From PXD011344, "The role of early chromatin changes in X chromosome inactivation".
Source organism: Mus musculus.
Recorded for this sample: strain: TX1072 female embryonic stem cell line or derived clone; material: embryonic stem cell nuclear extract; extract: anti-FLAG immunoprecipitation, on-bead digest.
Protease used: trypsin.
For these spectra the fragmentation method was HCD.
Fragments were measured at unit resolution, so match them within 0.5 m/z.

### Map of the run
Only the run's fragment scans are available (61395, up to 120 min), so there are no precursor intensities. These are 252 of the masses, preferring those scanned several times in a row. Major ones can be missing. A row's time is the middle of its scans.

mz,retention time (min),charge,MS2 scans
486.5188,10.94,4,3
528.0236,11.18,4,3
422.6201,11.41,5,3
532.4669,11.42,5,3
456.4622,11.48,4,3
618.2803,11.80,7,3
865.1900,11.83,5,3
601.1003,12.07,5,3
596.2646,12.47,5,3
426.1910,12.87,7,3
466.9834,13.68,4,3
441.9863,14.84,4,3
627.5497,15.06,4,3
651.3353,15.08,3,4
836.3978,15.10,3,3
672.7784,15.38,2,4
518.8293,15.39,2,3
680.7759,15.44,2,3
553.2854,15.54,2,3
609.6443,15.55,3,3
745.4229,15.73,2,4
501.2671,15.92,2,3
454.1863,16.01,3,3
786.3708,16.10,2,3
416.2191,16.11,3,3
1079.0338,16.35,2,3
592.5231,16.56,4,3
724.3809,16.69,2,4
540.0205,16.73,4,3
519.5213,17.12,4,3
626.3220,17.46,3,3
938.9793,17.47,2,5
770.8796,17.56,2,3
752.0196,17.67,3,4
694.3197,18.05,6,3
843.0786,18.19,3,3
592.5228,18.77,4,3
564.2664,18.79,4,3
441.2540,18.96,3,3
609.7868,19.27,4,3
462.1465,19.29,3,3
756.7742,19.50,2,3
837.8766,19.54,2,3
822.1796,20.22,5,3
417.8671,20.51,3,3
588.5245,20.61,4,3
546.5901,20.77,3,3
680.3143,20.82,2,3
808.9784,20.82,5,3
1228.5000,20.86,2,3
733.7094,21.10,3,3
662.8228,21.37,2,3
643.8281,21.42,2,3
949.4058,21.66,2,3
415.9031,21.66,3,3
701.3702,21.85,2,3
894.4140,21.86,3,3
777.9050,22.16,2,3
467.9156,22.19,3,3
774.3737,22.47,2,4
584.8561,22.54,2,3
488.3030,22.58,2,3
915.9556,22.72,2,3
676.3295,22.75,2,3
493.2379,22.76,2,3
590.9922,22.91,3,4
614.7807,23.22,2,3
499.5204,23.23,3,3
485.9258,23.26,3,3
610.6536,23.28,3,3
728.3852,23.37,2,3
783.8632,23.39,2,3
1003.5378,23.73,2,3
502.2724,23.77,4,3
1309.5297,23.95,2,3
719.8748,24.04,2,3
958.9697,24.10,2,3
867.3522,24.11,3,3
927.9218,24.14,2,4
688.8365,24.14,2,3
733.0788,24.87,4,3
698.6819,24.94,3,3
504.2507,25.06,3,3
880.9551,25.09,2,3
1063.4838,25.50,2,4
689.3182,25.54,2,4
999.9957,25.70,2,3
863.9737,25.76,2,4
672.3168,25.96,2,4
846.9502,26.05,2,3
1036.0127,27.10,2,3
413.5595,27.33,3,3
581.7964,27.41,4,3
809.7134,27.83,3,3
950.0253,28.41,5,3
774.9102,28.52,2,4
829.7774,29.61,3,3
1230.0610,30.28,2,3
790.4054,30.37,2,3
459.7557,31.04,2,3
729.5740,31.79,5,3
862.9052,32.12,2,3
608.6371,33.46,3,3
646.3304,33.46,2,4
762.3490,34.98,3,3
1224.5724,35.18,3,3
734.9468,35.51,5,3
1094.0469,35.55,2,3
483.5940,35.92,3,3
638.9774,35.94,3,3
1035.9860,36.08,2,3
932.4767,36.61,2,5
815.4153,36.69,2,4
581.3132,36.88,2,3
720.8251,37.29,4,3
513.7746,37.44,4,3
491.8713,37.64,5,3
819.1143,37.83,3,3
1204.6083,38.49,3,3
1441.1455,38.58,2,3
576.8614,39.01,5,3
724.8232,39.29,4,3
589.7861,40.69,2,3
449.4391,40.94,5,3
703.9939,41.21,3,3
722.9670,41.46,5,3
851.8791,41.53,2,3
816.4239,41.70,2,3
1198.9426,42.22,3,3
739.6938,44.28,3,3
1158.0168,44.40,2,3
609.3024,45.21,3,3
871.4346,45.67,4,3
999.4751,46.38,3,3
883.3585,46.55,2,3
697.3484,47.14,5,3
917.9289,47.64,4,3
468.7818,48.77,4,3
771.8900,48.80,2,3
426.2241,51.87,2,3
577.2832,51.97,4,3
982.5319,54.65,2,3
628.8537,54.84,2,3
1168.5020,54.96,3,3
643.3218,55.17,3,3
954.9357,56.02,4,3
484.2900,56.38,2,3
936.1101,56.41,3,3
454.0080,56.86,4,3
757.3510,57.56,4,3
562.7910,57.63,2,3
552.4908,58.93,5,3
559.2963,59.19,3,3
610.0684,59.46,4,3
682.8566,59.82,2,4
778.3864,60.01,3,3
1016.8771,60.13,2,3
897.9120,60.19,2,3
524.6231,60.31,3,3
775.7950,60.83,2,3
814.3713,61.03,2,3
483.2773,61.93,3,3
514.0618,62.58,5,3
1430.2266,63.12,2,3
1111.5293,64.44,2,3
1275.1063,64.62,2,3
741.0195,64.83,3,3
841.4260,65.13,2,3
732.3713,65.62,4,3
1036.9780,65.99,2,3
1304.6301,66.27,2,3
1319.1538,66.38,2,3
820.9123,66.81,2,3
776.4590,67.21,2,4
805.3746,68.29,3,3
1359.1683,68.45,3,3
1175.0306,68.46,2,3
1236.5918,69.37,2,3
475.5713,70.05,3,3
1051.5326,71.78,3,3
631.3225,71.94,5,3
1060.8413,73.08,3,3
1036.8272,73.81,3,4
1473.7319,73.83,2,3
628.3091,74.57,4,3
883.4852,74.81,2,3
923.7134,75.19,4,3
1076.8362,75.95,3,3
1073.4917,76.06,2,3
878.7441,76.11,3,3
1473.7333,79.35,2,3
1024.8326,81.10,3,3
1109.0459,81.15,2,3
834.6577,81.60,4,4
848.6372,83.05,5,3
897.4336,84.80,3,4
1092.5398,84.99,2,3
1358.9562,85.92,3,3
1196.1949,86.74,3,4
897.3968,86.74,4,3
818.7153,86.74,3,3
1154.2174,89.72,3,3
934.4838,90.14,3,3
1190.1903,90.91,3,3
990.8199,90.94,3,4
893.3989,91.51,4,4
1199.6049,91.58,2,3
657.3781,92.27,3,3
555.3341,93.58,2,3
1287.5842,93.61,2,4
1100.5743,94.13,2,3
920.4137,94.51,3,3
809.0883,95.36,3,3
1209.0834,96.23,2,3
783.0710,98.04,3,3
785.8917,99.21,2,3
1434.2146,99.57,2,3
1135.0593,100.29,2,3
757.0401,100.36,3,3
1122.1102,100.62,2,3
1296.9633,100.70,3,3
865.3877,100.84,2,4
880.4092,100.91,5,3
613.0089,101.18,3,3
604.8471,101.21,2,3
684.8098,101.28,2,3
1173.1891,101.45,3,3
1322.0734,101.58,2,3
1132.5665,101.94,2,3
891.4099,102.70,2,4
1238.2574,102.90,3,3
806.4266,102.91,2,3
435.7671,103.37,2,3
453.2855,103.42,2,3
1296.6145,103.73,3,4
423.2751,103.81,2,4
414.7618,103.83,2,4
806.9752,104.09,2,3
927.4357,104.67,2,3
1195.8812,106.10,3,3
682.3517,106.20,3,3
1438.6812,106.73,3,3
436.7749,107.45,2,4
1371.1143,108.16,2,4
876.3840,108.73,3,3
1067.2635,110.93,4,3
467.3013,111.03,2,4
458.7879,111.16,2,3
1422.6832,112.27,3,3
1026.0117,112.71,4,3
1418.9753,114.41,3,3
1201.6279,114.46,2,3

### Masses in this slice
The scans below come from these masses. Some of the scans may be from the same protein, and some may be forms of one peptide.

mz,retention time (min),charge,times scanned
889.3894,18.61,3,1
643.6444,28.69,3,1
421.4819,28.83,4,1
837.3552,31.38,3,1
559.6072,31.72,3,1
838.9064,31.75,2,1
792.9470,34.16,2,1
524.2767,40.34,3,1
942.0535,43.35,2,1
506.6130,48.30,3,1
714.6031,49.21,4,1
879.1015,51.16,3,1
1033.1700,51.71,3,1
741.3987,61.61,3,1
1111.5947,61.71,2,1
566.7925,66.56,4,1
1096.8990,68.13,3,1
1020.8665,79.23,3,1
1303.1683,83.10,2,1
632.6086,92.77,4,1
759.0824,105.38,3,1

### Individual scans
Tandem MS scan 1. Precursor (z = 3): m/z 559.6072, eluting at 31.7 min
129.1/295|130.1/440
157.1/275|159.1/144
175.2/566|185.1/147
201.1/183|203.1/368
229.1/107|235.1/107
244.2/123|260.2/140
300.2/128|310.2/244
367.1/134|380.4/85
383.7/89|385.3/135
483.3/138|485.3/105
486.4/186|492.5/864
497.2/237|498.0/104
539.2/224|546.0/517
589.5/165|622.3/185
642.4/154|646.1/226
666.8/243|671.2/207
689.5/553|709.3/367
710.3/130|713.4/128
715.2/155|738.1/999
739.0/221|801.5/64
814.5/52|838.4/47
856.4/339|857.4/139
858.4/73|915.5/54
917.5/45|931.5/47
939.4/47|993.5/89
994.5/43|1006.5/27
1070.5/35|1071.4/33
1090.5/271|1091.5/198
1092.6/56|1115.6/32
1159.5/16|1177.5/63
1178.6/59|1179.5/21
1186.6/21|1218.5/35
Explained peaks: 157.1 -> y1-H2O; 175.2 -> y1; 185.1 -> b2-H2O; 203.1 -> b2; 300.2 -> b3; 492.5 -> y14^3; 497.2 -> y9^2; 546.0 -> y10^2; 589.5 -> y11^2; 622.3 -> y6; 646.1 -> y12^2; 689.5 -> y13^2; 709.3 -> y7; 710.3 -> y7+i; 738.1 -> y14^2; 838.4 -> y8-H2O; 856.4 -> y8; 857.4 -> y8+i; 993.5 -> y9; 994.5 -> y9+i; 1090.5 -> y10; 1091.5 -> y10+i; 1159.5 -> y11-H2O; 1177.5 -> y11; 1178.6 -> y11+i
Leading candidate: TTPSLSPHFSSATMGR (confident)
From: Pleckstrin homology-like domain family B member 2 (Phldb2, Q8K1N2)

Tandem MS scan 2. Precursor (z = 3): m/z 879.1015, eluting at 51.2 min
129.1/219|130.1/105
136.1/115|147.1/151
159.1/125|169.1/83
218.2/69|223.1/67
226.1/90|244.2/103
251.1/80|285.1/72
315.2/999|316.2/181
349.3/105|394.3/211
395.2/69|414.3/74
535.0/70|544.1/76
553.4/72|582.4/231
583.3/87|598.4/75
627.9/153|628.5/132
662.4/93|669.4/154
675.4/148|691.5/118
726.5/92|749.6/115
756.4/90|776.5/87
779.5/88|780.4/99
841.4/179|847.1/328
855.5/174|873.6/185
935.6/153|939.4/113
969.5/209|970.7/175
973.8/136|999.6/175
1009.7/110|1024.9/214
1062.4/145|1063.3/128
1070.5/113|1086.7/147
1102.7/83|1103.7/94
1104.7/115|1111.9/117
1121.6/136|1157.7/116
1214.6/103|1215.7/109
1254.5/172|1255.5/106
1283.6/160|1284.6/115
Explained peaks: 129.1 -> y1-H2O; 147.1 -> y1; 159.1 -> imm(W); 218.2 -> y2; 226.1 -> b2; 315.2 -> y3; 394.3 -> b4; 395.2 -> b4+i; 414.3 -> y4; 544.1 -> b11^2; 582.4 -> y6; 583.3 -> y6+i; 627.9 -> y12^2; 662.4 -> y13-H3PO4^2; 669.4 -> y7; 675.4 -> b7; 691.5 -> b13^2; 726.5 -> y14-H3PO4^2; 855.5 -> y8; 969.5 -> y9; 999.6 -> b10; 1070.5 -> y10; 1086.7 -> b11; 1102.7 -> b21-H2O^2; 1111.9 -> b21^2 or b22-H3PO4^2; 1121.6 -> y21^2; 1157.7 -> y11; 1214.6 -> b12; 1254.5 -> y12 or y24^2
Leading candidate: KPPAPPSPVQSQS[Phospho]PSTNWSPAVPAK (probable)
From: Serine/arginine repetitive matrix protein 1 (Srrm1, Q52KI8)

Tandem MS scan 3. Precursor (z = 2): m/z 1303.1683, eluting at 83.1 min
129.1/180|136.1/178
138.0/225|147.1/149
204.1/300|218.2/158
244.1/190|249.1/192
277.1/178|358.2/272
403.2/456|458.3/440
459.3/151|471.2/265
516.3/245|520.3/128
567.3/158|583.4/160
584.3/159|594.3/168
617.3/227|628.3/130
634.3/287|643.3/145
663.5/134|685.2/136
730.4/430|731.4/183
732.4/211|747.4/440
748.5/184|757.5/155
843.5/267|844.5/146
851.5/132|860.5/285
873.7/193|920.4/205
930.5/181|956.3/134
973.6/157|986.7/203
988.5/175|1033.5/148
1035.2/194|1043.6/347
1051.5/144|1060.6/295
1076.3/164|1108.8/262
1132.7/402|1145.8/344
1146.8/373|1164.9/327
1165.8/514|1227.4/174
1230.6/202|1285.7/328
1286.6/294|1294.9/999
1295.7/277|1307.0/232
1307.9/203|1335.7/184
Explained peaks: 129.1 -> y1-H2O; 147.1 -> y1; 218.2 -> y2; 249.1 -> a2; 277.1 -> b2; 403.2 -> y4; 516.3 -> y5; 520.3 -> b4; 617.3 -> b5-NH3; 634.3 -> b5; 730.4 -> b6-NH3; 731.4 -> b6-NH3+i; 732.4 -> y7; 747.4 -> b6; 748.5 -> b6+i; 843.5 -> b7-NH3; 844.5 -> b7-NH3+i; 860.5 -> b7; 873.7 -> y16^2; 973.6 -> b8; 986.7 -> y18^2; 1043.6 -> y19^2; 1060.6 -> y10; 1164.9 -> y21^2; 1285.7 -> b11-H2O or y12-NH3
Leading candidate: YINENLIINTDELGRDCLINAAK (confident)
From: T-complex protein 1 subunit alpha (Tcp1, P11983)

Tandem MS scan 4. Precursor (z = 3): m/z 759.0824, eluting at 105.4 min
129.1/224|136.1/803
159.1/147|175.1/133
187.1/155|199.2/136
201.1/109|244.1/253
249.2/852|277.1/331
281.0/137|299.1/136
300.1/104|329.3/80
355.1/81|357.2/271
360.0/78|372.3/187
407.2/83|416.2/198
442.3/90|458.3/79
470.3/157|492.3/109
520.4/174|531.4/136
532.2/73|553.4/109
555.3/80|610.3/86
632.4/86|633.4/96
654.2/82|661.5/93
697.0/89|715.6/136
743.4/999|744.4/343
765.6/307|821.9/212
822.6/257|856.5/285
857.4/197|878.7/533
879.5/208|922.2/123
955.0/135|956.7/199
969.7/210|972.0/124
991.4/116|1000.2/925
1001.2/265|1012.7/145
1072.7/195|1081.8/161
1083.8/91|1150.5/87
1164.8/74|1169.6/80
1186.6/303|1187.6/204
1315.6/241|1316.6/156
Explained peaks: 136.1 -> imm(Y); 175.1 -> y1; 249.2 -> a2; 277.1 -> b2; 372.3 -> y6^2; 416.2 -> y3; 492.3 -> a5; 520.4 -> b5; 531.4 -> y4; 633.4 -> b6; 743.4 -> y6; 744.4 -> y6+i; 765.6 -> y13^2; 821.9 -> y14^2; 856.5 -> y7; 857.4 -> y7+i; 878.7 -> y15^2; 956.7 -> y17^2; 969.7 -> y8; 1000.2 -> y18^2; 1072.7 -> y9 or y19-H2O^2; 1081.8 -> y19^2; 1169.6 -> y10-NH3; 1186.6 -> y10; 1187.6 -> y10+i; 1315.6 -> y11; 1316.6 -> y11+i
Leading candidate: LYSGVLITLENCLLPDDKLR (confident)
From: Cyclin-L2 (Ccnl2, Q9JJA7)

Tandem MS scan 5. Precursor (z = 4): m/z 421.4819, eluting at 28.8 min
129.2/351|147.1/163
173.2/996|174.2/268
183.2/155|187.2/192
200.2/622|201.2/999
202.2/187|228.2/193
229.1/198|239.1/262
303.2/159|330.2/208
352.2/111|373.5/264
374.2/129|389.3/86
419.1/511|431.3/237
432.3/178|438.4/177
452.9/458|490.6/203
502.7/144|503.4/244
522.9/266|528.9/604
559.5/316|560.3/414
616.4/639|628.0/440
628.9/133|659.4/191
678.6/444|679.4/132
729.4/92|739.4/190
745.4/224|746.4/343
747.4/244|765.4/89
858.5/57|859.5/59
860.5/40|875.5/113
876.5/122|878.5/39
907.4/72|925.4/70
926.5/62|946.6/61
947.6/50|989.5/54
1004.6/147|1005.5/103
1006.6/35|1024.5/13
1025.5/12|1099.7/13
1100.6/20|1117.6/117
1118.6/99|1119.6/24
Explained peaks: 129.2 -> y1-H2O; 147.1 -> y1; 187.2 -> a2; 303.2 -> y2; 330.2 -> y5^2; 373.5 -> y9^3; 419.1 -> y10^3; 431.3 -> y3; 438.4 -> y7^2; 452.9 -> y11^3; 490.6 -> y12^3; 502.7 -> y8^2; 528.9 -> y13^3; 559.5 -> y9^2; 560.3 -> y4; 628.0 -> y10^2; 659.4 -> y5; 678.6 -> y11^2; 858.5 -> y7-NH3; 875.5 -> y7; 1004.6 -> y8; 1005.5 -> y8+i; 1024.5 -> b9; 1117.6 -> y9; 1118.6 -> y9+i
Leading candidate: VDLTHLESEVEKRK (confident)
From: Cyclin-L2 (Ccnl2, Q9JJA7)

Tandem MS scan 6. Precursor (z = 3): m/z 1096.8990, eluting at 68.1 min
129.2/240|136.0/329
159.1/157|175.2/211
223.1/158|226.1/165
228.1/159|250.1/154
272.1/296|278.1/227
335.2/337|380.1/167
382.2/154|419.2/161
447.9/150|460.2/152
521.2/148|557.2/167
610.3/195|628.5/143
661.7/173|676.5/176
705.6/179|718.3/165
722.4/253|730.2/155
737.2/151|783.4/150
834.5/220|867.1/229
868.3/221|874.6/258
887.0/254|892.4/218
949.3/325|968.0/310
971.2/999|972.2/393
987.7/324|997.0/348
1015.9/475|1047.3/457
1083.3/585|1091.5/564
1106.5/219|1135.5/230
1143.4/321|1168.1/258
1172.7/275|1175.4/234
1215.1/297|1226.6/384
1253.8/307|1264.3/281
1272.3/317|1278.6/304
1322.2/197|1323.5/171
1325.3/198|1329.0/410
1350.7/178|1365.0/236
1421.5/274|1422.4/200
Explained peaks: 129.2 -> y1-H2O; 136.0 -> imm(Y); 250.1 -> a2; 278.1 -> b2; 335.2 -> b3; 628.5 -> y7-H2O; 874.6 -> y9; 987.7 -> y10; 1322.2 -> b24^2; 1329.0 -> y25^2; 1350.7 -> b25^2; 1365.0 -> y26^2; 1421.5 -> y27^2
Leading candidate: NYGILADATEQVGQHKDAYQVILDGVKGGTK (probable)
From: Apoptosis inhibitor 5 (Api5, O35841)

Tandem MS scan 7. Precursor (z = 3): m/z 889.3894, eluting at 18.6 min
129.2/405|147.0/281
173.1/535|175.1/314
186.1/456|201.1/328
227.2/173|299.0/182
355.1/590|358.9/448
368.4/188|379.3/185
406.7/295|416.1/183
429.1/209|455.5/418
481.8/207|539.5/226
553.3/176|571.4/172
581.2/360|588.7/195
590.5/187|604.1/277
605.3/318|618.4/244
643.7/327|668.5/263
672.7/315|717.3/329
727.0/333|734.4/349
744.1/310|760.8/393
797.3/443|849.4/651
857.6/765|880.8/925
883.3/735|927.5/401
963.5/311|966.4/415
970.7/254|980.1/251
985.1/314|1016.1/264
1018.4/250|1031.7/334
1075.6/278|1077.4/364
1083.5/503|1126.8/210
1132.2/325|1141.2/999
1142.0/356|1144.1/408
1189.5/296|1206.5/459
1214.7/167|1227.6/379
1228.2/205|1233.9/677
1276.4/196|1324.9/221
Explained peaks: 173.1 -> a2; 175.1 -> y1; 201.1 -> b2; 481.8 -> y9^2; 539.5 -> y10^2; 604.1 -> y11^2; 605.3 -> y6; 668.5 -> y12^2; 734.4 -> y7; 797.3 -> y14^2; 849.4 -> y8; 883.3 -> parent-H2O^3; 1031.7 -> b19^2; 1077.4 -> y10; 1083.5 -> y20^2; 1132.2 -> b22^2; 1141.2 -> y21^2; 1189.5 -> y11-NH3; 1206.5 -> y11; 1233.9 -> y23^2
Leading candidate: SLGKDGGLDDDEEEEDLDEGSGTKR (confident)
From: General transcription factor 3C polypeptide 1 (Gtf3c1, Q8K284)

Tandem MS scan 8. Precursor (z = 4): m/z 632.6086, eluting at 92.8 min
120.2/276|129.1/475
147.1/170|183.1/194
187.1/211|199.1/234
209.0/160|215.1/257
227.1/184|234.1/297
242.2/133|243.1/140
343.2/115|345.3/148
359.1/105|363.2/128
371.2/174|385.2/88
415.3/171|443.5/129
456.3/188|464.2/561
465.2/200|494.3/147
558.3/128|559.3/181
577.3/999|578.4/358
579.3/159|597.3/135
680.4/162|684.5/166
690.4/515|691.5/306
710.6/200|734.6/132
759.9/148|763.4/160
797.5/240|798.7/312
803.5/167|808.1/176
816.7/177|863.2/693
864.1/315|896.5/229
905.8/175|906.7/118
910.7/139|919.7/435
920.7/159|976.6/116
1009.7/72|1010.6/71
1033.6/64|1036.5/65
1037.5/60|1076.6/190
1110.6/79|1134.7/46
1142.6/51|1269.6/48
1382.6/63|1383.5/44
Explained peaks: 129.1 -> y1-H2O; 147.1 -> y1; 234.1 -> y2; 242.2 -> b2; 343.2 -> b3; 345.3 -> y3-H2O; 363.2 -> y3; 456.3 -> b4; 464.2 -> y4; 465.2 -> y4+i; 559.3 -> y5-H2O; 577.3 -> y5; 578.4 -> y5+i; 684.5 -> b12^2; 690.4 -> y6; 691.5 -> y6+i; 759.9 -> y13^2; 797.5 -> b7; 798.7 -> b14^2; 803.5 -> y7; 816.7 -> y14^2; 863.2 -> b15^2; 896.5 -> b8; 910.7 -> b16-H2O^2; 919.7 -> b16^2; 1009.7 -> b9; 1036.5 -> y18^2; 1110.6 -> b10; 1134.7 -> y20-H2O^2; 1142.6 -> y10-H2O
Leading candidate: LKTLPDEVLTKEVEELILTESK (confident)
From: Apoptosis inhibitor 5 (Api5, O35841)

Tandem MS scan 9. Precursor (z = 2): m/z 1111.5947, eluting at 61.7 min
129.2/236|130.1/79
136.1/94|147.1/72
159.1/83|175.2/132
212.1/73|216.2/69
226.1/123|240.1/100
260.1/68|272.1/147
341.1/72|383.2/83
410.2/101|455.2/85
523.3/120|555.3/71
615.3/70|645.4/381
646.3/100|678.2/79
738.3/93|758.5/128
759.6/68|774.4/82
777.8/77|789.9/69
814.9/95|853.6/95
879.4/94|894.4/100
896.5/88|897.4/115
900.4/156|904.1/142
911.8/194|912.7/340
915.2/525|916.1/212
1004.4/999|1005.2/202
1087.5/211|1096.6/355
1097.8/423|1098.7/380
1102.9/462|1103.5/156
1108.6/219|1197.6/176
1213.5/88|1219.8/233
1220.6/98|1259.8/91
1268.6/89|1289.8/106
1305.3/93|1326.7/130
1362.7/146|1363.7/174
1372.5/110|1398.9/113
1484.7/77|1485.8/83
Explained peaks: 175.2 -> y1; 216.2 -> b2; 272.1 -> y2; 383.2 -> b4-NH3; 645.4 -> y5; 646.3 -> y5+i; 738.3 -> b7; 758.5 -> y6; 759.6 -> y6+i; 879.4 -> b9-NH3; 896.5 -> b9; 900.4 -> y8; 1004.4 -> y19^2; 1096.6 -> y10; 1102.9 -> parent-H2O^2; 1108.6 -> b11-H2O; 1197.6 -> y11; 1326.7 -> y12; 1484.7 -> y14; 1485.8 -> y14+i
Leading candidate: SKPSPQLSAETPVAALPEFPR (confident)
From: Tensin-1 (Tns1, E9Q0S6)

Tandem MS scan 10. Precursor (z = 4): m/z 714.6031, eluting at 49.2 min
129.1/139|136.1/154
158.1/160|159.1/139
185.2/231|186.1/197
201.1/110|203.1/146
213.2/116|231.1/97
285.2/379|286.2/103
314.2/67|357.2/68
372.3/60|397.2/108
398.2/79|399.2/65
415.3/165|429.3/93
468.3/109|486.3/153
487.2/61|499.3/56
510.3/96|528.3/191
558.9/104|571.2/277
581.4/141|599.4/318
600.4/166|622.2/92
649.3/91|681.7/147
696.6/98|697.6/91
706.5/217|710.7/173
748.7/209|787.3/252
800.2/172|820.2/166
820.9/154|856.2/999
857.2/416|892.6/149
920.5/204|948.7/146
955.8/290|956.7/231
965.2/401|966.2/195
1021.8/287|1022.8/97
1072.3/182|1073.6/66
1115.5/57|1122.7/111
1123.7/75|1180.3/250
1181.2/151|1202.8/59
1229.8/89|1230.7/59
Explained peaks: 136.1 -> imm(Y); 158.1 -> a2 or y1-NH3; 285.2 -> b3; 357.2 -> b7^2; 571.2 -> y14^3; 622.2 -> b12^2; 787.3 -> y20^3; 856.2 -> y14^2; 965.2 -> y16^2; 1021.8 -> y17^2; 1072.3 -> y18^2; 1122.7 -> y19^2; 1180.3 -> y20^2; 1229.8 -> y21^2
Leading candidate: NAVIVDTTICDPHYNLAHSSRPFER (confident)
From: General transcription factor 3C polypeptide 1 (Gtf3c1, Q8K284)

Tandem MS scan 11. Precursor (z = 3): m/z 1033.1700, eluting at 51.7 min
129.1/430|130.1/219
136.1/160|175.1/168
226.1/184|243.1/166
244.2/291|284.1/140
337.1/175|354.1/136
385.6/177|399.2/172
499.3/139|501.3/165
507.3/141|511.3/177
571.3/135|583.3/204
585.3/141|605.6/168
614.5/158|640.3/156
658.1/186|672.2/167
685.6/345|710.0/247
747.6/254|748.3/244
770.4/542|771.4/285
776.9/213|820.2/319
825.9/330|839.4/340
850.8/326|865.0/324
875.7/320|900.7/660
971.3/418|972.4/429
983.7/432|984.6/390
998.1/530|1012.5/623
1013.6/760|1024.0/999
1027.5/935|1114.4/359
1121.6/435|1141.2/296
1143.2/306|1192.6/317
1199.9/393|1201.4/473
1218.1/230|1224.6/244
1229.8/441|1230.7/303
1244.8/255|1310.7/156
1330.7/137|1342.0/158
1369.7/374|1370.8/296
Explained peaks: 175.1 -> y1; 337.1 -> y7^2; 385.6 -> y8^2; 399.2 -> b4; 511.3 -> y5-H2O; 583.3 -> b6; 640.3 -> b7; 685.6 -> b22^3 or y15^2; 770.4 -> y8; 771.4 -> y8+i; 776.9 -> b25^3; 820.2 -> y26^3; 825.9 -> y18^2; 839.4 -> y27^3; 865.0 -> b18^2; 875.7 -> y19^2; 900.7 -> y29^3; 972.4 -> y10; 1114.4 -> y12; 1201.4 -> y13; 1229.8 -> y26^2; 1369.7 -> y15; 1370.8 -> y15+i
Leading candidate: [Gln->pyro-Glu]-QVMGPSGPGFHGNVVSGHPASAATTPGSPSLGR (probable)
From: Tensin-1 (Tns1, E9Q0S6)

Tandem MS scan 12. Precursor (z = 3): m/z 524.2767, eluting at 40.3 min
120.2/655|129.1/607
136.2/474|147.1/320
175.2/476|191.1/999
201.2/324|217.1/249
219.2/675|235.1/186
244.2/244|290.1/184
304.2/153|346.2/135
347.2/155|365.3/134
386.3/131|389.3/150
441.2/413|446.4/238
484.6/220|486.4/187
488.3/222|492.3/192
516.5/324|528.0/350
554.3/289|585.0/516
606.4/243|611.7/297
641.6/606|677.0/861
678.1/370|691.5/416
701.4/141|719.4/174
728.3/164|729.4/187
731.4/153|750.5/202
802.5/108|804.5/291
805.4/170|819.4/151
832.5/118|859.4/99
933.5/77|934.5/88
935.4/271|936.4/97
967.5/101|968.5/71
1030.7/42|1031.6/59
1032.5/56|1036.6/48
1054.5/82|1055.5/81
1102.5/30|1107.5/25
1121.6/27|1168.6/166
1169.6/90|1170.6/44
Explained peaks: 120.2 -> imm(F); 136.2 -> imm(Y); 175.2 -> y1; 191.1 -> a2; 201.2 -> b2-H2O; 219.2 -> b2; 290.1 -> b3; 304.2 -> y2; 441.2 -> y3; 484.6 -> y7^2; 528.0 -> y8^2; 554.3 -> y4; 585.0 -> y9^2; 641.6 -> y10^2; 677.0 -> y11^2; 691.5 -> y5; 750.5 -> y12^2; 804.5 -> y6; 805.4 -> y6+i; 967.5 -> y7; 968.5 -> y7+i; 1036.6 -> y8-H2O; 1054.5 -> y8; 1168.6 -> y9; 1169.6 -> y9+i
Leading candidate: AFALNSYLHIHER (confident)
From: Zinc finger protein 951 (Zfp951, A0A087WRH0)

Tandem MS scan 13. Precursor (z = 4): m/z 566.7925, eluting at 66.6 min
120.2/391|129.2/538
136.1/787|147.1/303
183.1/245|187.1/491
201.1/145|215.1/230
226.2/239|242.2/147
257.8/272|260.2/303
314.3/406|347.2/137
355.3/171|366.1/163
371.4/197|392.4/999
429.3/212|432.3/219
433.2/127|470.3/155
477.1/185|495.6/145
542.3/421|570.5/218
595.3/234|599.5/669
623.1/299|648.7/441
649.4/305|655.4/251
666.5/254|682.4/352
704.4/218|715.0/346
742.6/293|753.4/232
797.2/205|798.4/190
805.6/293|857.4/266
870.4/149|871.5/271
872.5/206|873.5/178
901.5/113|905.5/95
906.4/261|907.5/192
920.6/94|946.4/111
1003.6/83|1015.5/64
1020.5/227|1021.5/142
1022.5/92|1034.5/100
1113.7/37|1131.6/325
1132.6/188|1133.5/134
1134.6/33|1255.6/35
Explained peaks: 129.2 -> y1-H2O; 136.1 -> imm(Y); 147.1 -> y1; 215.1 -> b4^2; 347.2 -> y3; 429.3 -> b4 or b8^2; 542.3 -> b5; 623.1 -> y11^2; 655.4 -> b6; 704.4 -> y12^2; 805.6 -> y14^2; 857.4 -> b8; 906.4 -> y8; 907.5 -> y8+i; 1015.5 -> y18^2; 1020.5 -> b9; 1021.5 -> b9+i; 1034.5 -> y9; 1113.7 -> y10-H2O; 1131.6 -> y10; 1132.6 -> y10+i
Leading candidate: YAHGLISDYIPKELSDDLSK (confident)
From: Ribonuclease H2 subunit B (Rnaseh2b, Q80ZV0)

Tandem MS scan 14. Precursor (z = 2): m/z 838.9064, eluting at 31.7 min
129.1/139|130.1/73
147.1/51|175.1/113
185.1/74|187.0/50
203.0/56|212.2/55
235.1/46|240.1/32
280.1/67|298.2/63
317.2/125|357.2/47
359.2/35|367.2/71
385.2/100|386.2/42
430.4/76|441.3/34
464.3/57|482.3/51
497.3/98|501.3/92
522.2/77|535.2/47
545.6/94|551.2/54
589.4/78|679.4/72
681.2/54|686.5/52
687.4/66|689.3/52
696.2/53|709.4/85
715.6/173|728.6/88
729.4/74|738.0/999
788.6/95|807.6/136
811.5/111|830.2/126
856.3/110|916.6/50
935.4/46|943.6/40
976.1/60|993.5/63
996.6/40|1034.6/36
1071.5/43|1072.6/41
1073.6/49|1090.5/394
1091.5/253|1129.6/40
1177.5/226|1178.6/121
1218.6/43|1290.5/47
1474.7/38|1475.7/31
Same neutral mass as scan 1, at another charge and at about the same time. The peaks in common include scan 1's y9, y9^2, y10, y10^2, y11, y11^2, y13^2 and y14^2.
Explained peaks: 175.1 -> y1 or a2; 185.1 -> b2-H2O; 203.0 -> b2; 359.2 -> a4; 464.3 -> y4; 482.3 -> b5-H2O; 497.3 -> y9^2; 535.2 -> y5; 545.6 -> y10^2; 589.4 -> y11^2; 689.3 -> y13^2; 709.4 -> y7; 738.0 -> y14^2; 788.6 -> y15^2; 830.2 -> parent-H2O^2; 856.3 -> y8; 993.5 -> y9; 1090.5 -> y10; 1091.5 -> y10+i; 1177.5 -> y11; 1178.6 -> y11+i; 1290.5 -> y12
Leading candidate: TTPSLSPHFSSATMGR (confident)
From: Pleckstrin homology-like domain family B member 2 (Phldb2, Q8K1N2)

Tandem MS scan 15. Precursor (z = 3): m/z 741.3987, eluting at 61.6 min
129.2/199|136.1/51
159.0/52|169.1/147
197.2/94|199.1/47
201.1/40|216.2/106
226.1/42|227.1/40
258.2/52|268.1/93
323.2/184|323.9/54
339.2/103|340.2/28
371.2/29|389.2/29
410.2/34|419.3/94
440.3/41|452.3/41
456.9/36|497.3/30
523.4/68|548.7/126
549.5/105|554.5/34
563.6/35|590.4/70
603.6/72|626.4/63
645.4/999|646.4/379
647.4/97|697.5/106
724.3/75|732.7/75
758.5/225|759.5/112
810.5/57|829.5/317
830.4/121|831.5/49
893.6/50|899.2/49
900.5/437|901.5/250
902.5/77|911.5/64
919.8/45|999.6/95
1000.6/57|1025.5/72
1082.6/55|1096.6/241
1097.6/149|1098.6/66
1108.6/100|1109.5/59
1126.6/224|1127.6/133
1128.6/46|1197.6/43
The same neutral mass as scan 9, in a different charge state and at about the same time. Shared peaks include that scan's b2, y5, y6, y8, y10 and y11.
Explained peaks: 199.1 -> b2-NH3; 216.2 -> b2; 323.2 -> y5^2; 419.3 -> y3; 497.3 -> b5; 548.7 -> y10^2; 590.4 -> y11-H2O^2; 645.4 -> y5; 646.4 -> y5+i; 697.5 -> b14^2; 758.5 -> y6; 759.5 -> y6+i; 829.5 -> y7; 830.4 -> y7+i; 893.6 -> b18-H2O^2; 900.5 -> y8; 901.5 -> y8+i; 999.6 -> y9; 1000.6 -> y9+i; 1025.5 -> b10; 1096.6 -> y10; 1097.6 -> y10+i; 1108.6 -> b11-H2O; 1126.6 -> b11; 1127.6 -> b11+i; 1197.6 -> y11
Leading candidate: SKPSPQLSAETPVAALPEFPR (confident)
From: Tensin-1 (Tns1, E9Q0S6)

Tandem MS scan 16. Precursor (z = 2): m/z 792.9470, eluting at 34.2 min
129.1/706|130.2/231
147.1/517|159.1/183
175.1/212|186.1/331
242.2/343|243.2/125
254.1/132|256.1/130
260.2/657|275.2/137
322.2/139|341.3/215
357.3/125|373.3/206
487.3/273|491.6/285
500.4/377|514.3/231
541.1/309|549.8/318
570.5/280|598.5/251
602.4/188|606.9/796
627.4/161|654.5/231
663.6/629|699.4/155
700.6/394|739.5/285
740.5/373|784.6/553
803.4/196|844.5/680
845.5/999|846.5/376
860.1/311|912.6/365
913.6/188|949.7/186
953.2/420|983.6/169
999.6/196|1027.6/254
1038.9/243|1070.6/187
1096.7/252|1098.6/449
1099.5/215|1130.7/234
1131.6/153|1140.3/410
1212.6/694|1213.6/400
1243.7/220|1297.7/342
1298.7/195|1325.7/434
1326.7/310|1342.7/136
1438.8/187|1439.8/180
Explained peaks: 129.1 -> y1-H2O; 147.1 -> y1; 186.1 -> b2; 242.2 -> y2-H2O; 260.2 -> y2; 373.3 -> y3; 487.3 -> y4; 500.4 -> b9^2; 549.8 -> b10^2; 602.4 -> b5; 606.9 -> b11^2; 663.6 -> b12^2; 699.4 -> b6; 700.6 -> y12^2; 912.6 -> b8; 913.6 -> b8+i; 983.6 -> y9; 999.6 -> b9; 1070.6 -> a10; 1098.6 -> b10; 1099.5 -> b10+i; 1212.6 -> b11; 1213.6 -> b11+i; 1325.7 -> b12; 1326.7 -> b12+i; 1438.8 -> b13; 1439.8 -> b13+i
Leading candidate: GQPRYPVNSVNILK (confident)
From: T-complex protein 1 subunit alpha (Tcp1, P11983)

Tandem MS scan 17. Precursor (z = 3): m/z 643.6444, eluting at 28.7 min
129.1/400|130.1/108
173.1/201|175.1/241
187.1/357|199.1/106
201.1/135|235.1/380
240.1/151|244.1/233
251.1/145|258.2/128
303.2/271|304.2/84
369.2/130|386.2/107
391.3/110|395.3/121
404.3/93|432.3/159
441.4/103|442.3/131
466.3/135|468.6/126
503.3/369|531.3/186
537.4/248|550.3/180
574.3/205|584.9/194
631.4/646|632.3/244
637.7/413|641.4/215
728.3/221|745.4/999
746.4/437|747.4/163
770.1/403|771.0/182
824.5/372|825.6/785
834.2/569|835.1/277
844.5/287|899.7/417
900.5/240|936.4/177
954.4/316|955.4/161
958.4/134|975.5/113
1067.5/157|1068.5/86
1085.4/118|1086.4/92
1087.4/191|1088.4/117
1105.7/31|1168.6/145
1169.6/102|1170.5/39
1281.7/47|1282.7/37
Explained peaks: 175.1 -> y1; 235.1 -> a2; 303.2 -> y2; 391.3 -> b3; 466.3 -> y3; 537.4 -> y4; 584.9 -> y10^2; 631.4 -> b11-H2O^2 or b5-NH3; 637.7 -> parent-H2O^3; 641.4 -> y11^2; 770.1 -> y13^2; 824.5 -> y7; 834.2 -> y14^2; 844.5 -> b7-H2O; 899.7 -> y15^2; 1067.5 -> y9; 1068.5 -> y9+i; 1105.7 -> b9; 1168.6 -> y10; 1169.6 -> y10+i; 1281.7 -> y11; 1282.7 -> y11+i
Leading candidate: MMQEQITDKSSLAYQR (confident)
From: Pre-mRNA-splicing factor CWC22 homolog (Cwc22, Q8C5N3)

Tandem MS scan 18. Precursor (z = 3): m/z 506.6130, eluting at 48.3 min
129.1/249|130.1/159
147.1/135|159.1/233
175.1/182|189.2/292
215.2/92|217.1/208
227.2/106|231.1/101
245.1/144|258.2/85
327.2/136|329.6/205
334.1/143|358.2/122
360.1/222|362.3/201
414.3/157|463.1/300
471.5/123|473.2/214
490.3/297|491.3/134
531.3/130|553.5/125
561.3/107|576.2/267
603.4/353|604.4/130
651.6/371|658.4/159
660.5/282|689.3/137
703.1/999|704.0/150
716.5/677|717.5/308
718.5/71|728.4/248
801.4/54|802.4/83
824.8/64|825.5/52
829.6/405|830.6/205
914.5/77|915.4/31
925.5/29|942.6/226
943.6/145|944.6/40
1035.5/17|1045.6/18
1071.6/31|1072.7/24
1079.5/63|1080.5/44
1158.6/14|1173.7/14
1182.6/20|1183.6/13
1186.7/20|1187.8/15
Explained peaks: 129.1 -> y1-H2O; 147.1 -> y1; 189.2 -> a2; 217.1 -> b2; 362.3 -> y3; 463.1 -> y8-H2O^2 or y12-H2O^3; 473.2 -> y4-NH3; 490.3 -> y4; 576.2 -> b5; 603.4 -> y5; 604.4 -> y5+i; 651.6 -> y11^2; 689.3 -> b6; 703.1 -> y12^2; 716.5 -> y6; 717.5 -> y6+i; 802.4 -> b7; 829.6 -> y7; 830.6 -> y7+i; 925.5 -> y8-NH3; 942.6 -> y8; 943.6 -> y8+i; 1071.6 -> y9; 1072.7 -> y9+i; 1186.7 -> y10; 1187.8 -> y10+i
Leading candidate: ICDDELILIKNTK (confident)
From: T-complex protein 1 subunit alpha (Tcp1, P11983)

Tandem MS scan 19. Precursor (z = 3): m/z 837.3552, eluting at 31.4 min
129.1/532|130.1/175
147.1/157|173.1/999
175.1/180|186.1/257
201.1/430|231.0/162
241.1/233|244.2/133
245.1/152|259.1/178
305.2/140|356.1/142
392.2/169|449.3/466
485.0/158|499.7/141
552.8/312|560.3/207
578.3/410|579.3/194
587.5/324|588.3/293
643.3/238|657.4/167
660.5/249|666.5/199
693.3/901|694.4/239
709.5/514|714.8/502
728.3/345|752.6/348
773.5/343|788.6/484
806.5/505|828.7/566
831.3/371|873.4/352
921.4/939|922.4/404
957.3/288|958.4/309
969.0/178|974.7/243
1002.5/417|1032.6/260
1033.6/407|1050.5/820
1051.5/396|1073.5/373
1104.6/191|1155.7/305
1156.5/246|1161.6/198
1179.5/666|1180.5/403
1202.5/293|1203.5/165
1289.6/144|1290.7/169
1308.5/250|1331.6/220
Compared with scan 7, the neutral mass is about 156.10 Da lighter. The peaks in common include that scan's b2. Shifted by that mass: that scan's y6 to 449.3 (y5 here), y7 to 578.3 (y6 here), y8 to 693.3 (y7 here), y10 to 921.4 (y9 here), y11 to 1050.5 (y10 here).
Explained peaks: 129.1 -> y1-H2O; 147.1 -> y1; 173.1 -> a2; 201.1 -> b2; 305.2 -> y3; 392.2 -> y4; 449.3 -> y5; 560.3 -> y6-H2O; 578.3 -> y6; 579.3 -> y6+i; 657.4 -> b13-H2O^2; 666.5 -> b13^2; 693.3 -> y7; 694.4 -> y7+i; 728.3 -> b8; 806.5 -> y8; 831.3 -> parent-H2O^3; 921.4 -> y9; 922.4 -> y9+i; 958.4 -> b10; 1032.6 -> y10-H2O; 1050.5 -> y10; 1051.5 -> y10+i; 1073.5 -> b11; 1155.7 -> y22^2; 1161.6 -> y11-H2O; 1179.5 -> y11; 1180.5 -> y11+i; 1202.5 -> b12; 1203.5 -> b12+i; 1308.5 -> y12; 1331.6 -> b13
Leading candidate: SLGKDGGLDDDEEEEDLDEGSGTK (confident)
From: General transcription factor 3C polypeptide 1 (Gtf3c1, Q8K284)

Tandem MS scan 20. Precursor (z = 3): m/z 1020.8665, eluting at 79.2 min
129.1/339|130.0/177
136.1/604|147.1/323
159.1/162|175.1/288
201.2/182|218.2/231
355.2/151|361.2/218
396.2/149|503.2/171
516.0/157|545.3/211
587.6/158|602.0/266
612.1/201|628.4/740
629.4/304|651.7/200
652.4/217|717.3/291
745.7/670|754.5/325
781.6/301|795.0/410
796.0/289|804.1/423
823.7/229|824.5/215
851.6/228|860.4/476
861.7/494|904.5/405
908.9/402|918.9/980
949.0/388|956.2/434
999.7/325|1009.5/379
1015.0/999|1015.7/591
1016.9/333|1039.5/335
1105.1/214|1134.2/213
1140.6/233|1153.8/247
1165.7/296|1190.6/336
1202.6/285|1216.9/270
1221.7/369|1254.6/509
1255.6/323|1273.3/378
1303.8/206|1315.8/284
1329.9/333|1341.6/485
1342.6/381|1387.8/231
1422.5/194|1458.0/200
Relative to scan 3, this peptide measures about 455.26 Da heavier. The peaks in common include scan 3's y1 and y2. Moved by the same mass: scan 3's b6 to 1202.6 (b10 here), b7 to 1315.8 (b11 here).
Explained peaks: 129.1 -> y1-H2O; 136.1 -> imm(Y); 147.1 -> y1; 201.2 -> b2 or y2-NH3; 218.2 -> y2; 545.3 -> b9^2 or y15^3; 587.6 -> y11^2; 602.0 -> b10^2; 1015.0 -> parent-H2O^3; 1202.6 -> b10; 1216.9 -> b21^2; 1221.7 -> y22^2; 1273.3 -> b22^2; 1315.8 -> b11; 1329.9 -> b23^2; 1422.5 -> b25^2 or y25-NH3^2; 1458.0 -> b26^2
Leading candidate: EAVRYINENLIINTDELGRDCLINAAK (probable)
From: T-complex protein 1 subunit alpha (Tcp1, P11983)

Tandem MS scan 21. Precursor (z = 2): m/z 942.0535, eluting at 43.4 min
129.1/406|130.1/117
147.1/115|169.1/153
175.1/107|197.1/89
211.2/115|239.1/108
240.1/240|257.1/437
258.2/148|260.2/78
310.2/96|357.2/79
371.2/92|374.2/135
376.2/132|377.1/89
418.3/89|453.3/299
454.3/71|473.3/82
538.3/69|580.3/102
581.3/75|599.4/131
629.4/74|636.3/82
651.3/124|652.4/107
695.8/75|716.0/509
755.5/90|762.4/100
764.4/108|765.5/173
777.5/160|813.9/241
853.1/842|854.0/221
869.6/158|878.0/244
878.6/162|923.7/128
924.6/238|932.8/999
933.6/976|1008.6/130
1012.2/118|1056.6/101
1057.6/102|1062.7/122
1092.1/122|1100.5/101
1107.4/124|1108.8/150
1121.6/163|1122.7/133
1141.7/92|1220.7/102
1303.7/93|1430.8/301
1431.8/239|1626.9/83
Explained peaks: 129.1 -> y1-H2O; 147.1 -> y1; 239.1 -> b2-H2O; 240.1 -> b2-NH3; 257.1 -> b2; 260.2 -> y2; 357.2 -> y3-NH3; 374.2 -> y3; 453.3 -> b4; 454.3 -> b4+i; 473.3 -> y4; 636.3 -> y5; 716.0 -> y12^2; 755.5 -> b13^2; 762.4 -> b7; 765.5 -> y6; 813.9 -> y14^2; 878.0 -> y15^2; 932.8 -> parent-H2O^2; 1008.6 -> y8; 1121.6 -> y9; 1122.7 -> y9+i; 1220.7 -> y10; 1430.8 -> y12; 1431.8 -> y12+i; 1626.9 -> y14
Leading candidate: KKPVPLVLDQEYVNLK (confident)
From: Cyclin-L2 (Ccnl2, Q9JJA7)

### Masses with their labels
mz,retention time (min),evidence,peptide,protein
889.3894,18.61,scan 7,SLGKDGGLDDDEEEEDLDEGSGTKR,Gtf3c1
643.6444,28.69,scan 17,MMQEQITDKSSLAYQR,Cwc22
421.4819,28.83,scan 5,VDLTHLESEVEKRK,Ccnl2
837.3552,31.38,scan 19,SLGKDGGLDDDEEEEDLDEGSGTK,Gtf3c1
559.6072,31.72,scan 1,TTPSLSPHFSSATMGR,Phldb2
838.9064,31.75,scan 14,TTPSLSPHFSSATMGR,Phldb2
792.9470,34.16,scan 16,GQPRYPVNSVNILK,Tcp1
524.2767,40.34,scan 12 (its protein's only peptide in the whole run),AFALNSYLHIHER,Zfp951 (rests on one peptide)
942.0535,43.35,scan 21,KKPVPLVLDQEYVNLK,Ccnl2
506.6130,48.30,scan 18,ICDDELILIKNTK,Tcp1
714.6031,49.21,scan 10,NAVIVDTTICDPHYNLAHSSRPFER,Gtf3c1
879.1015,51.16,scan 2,KPPAPPSPVQSQS[Phospho]PSTNWSPAVPAK,Srrm1
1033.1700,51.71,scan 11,[Gln->pyro-Glu]-QVMGPSGPGFHGNVVSGHPASAATTPGSPSLGR,Tns1
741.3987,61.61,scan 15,SKPSPQLSAETPVAALPEFPR,Tns1
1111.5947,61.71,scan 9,SKPSPQLSAETPVAALPEFPR,Tns1
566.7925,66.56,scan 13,YAHGLISDYIPKELSDDLSK,Rnaseh2b
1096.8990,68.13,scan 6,NYGILADATEQVGQHKDAYQVILDGVKGGTK,Api5
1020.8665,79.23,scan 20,EAVRYINENLIINTDELGRDCLINAAK,Tcp1
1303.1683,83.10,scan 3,YINENLIINTDELGRDCLINAAK,Tcp1
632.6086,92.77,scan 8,LKTLPDEVLTKEVEELILTESK,Api5
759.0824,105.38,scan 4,LYSGVLITLENCLLPDDKLR,Ccnl2

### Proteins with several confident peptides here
- Scans 3, 16, 18 and 20: 4 peptides of T-complex protein 1 subunit alpha (Tcp1, P11983). These scans cover residues 127-153, 186-199 and 356-368 of its 556 residues.
- Scans 4, 5 and 21: 3 peptides of Cyclin-L2 (Ccnl2, Q9JJA7). These scans cover residues 39-58, 156-171 and 287-300 of its 518 residues.
- Scans 6 and 8: 2 peptides of Apoptosis inhibitor 5 (Api5, O35841). These scans cover residues 10-40 and 159-180 of its 504 residues.
- Scans 7, 10 and 19: 3 peptides of General transcription factor 3C polypeptide 1 (Gtf3c1, Q8K284). These scans cover residues 995-1019 and 1599-1623 of its 2101 residues.
- Scans 9, 11 and 15: 2 peptides of Tensin-1 (Tns1, E9Q0S6). These scans cover residues 844-864 and 1370-1402 of its 1888 residues.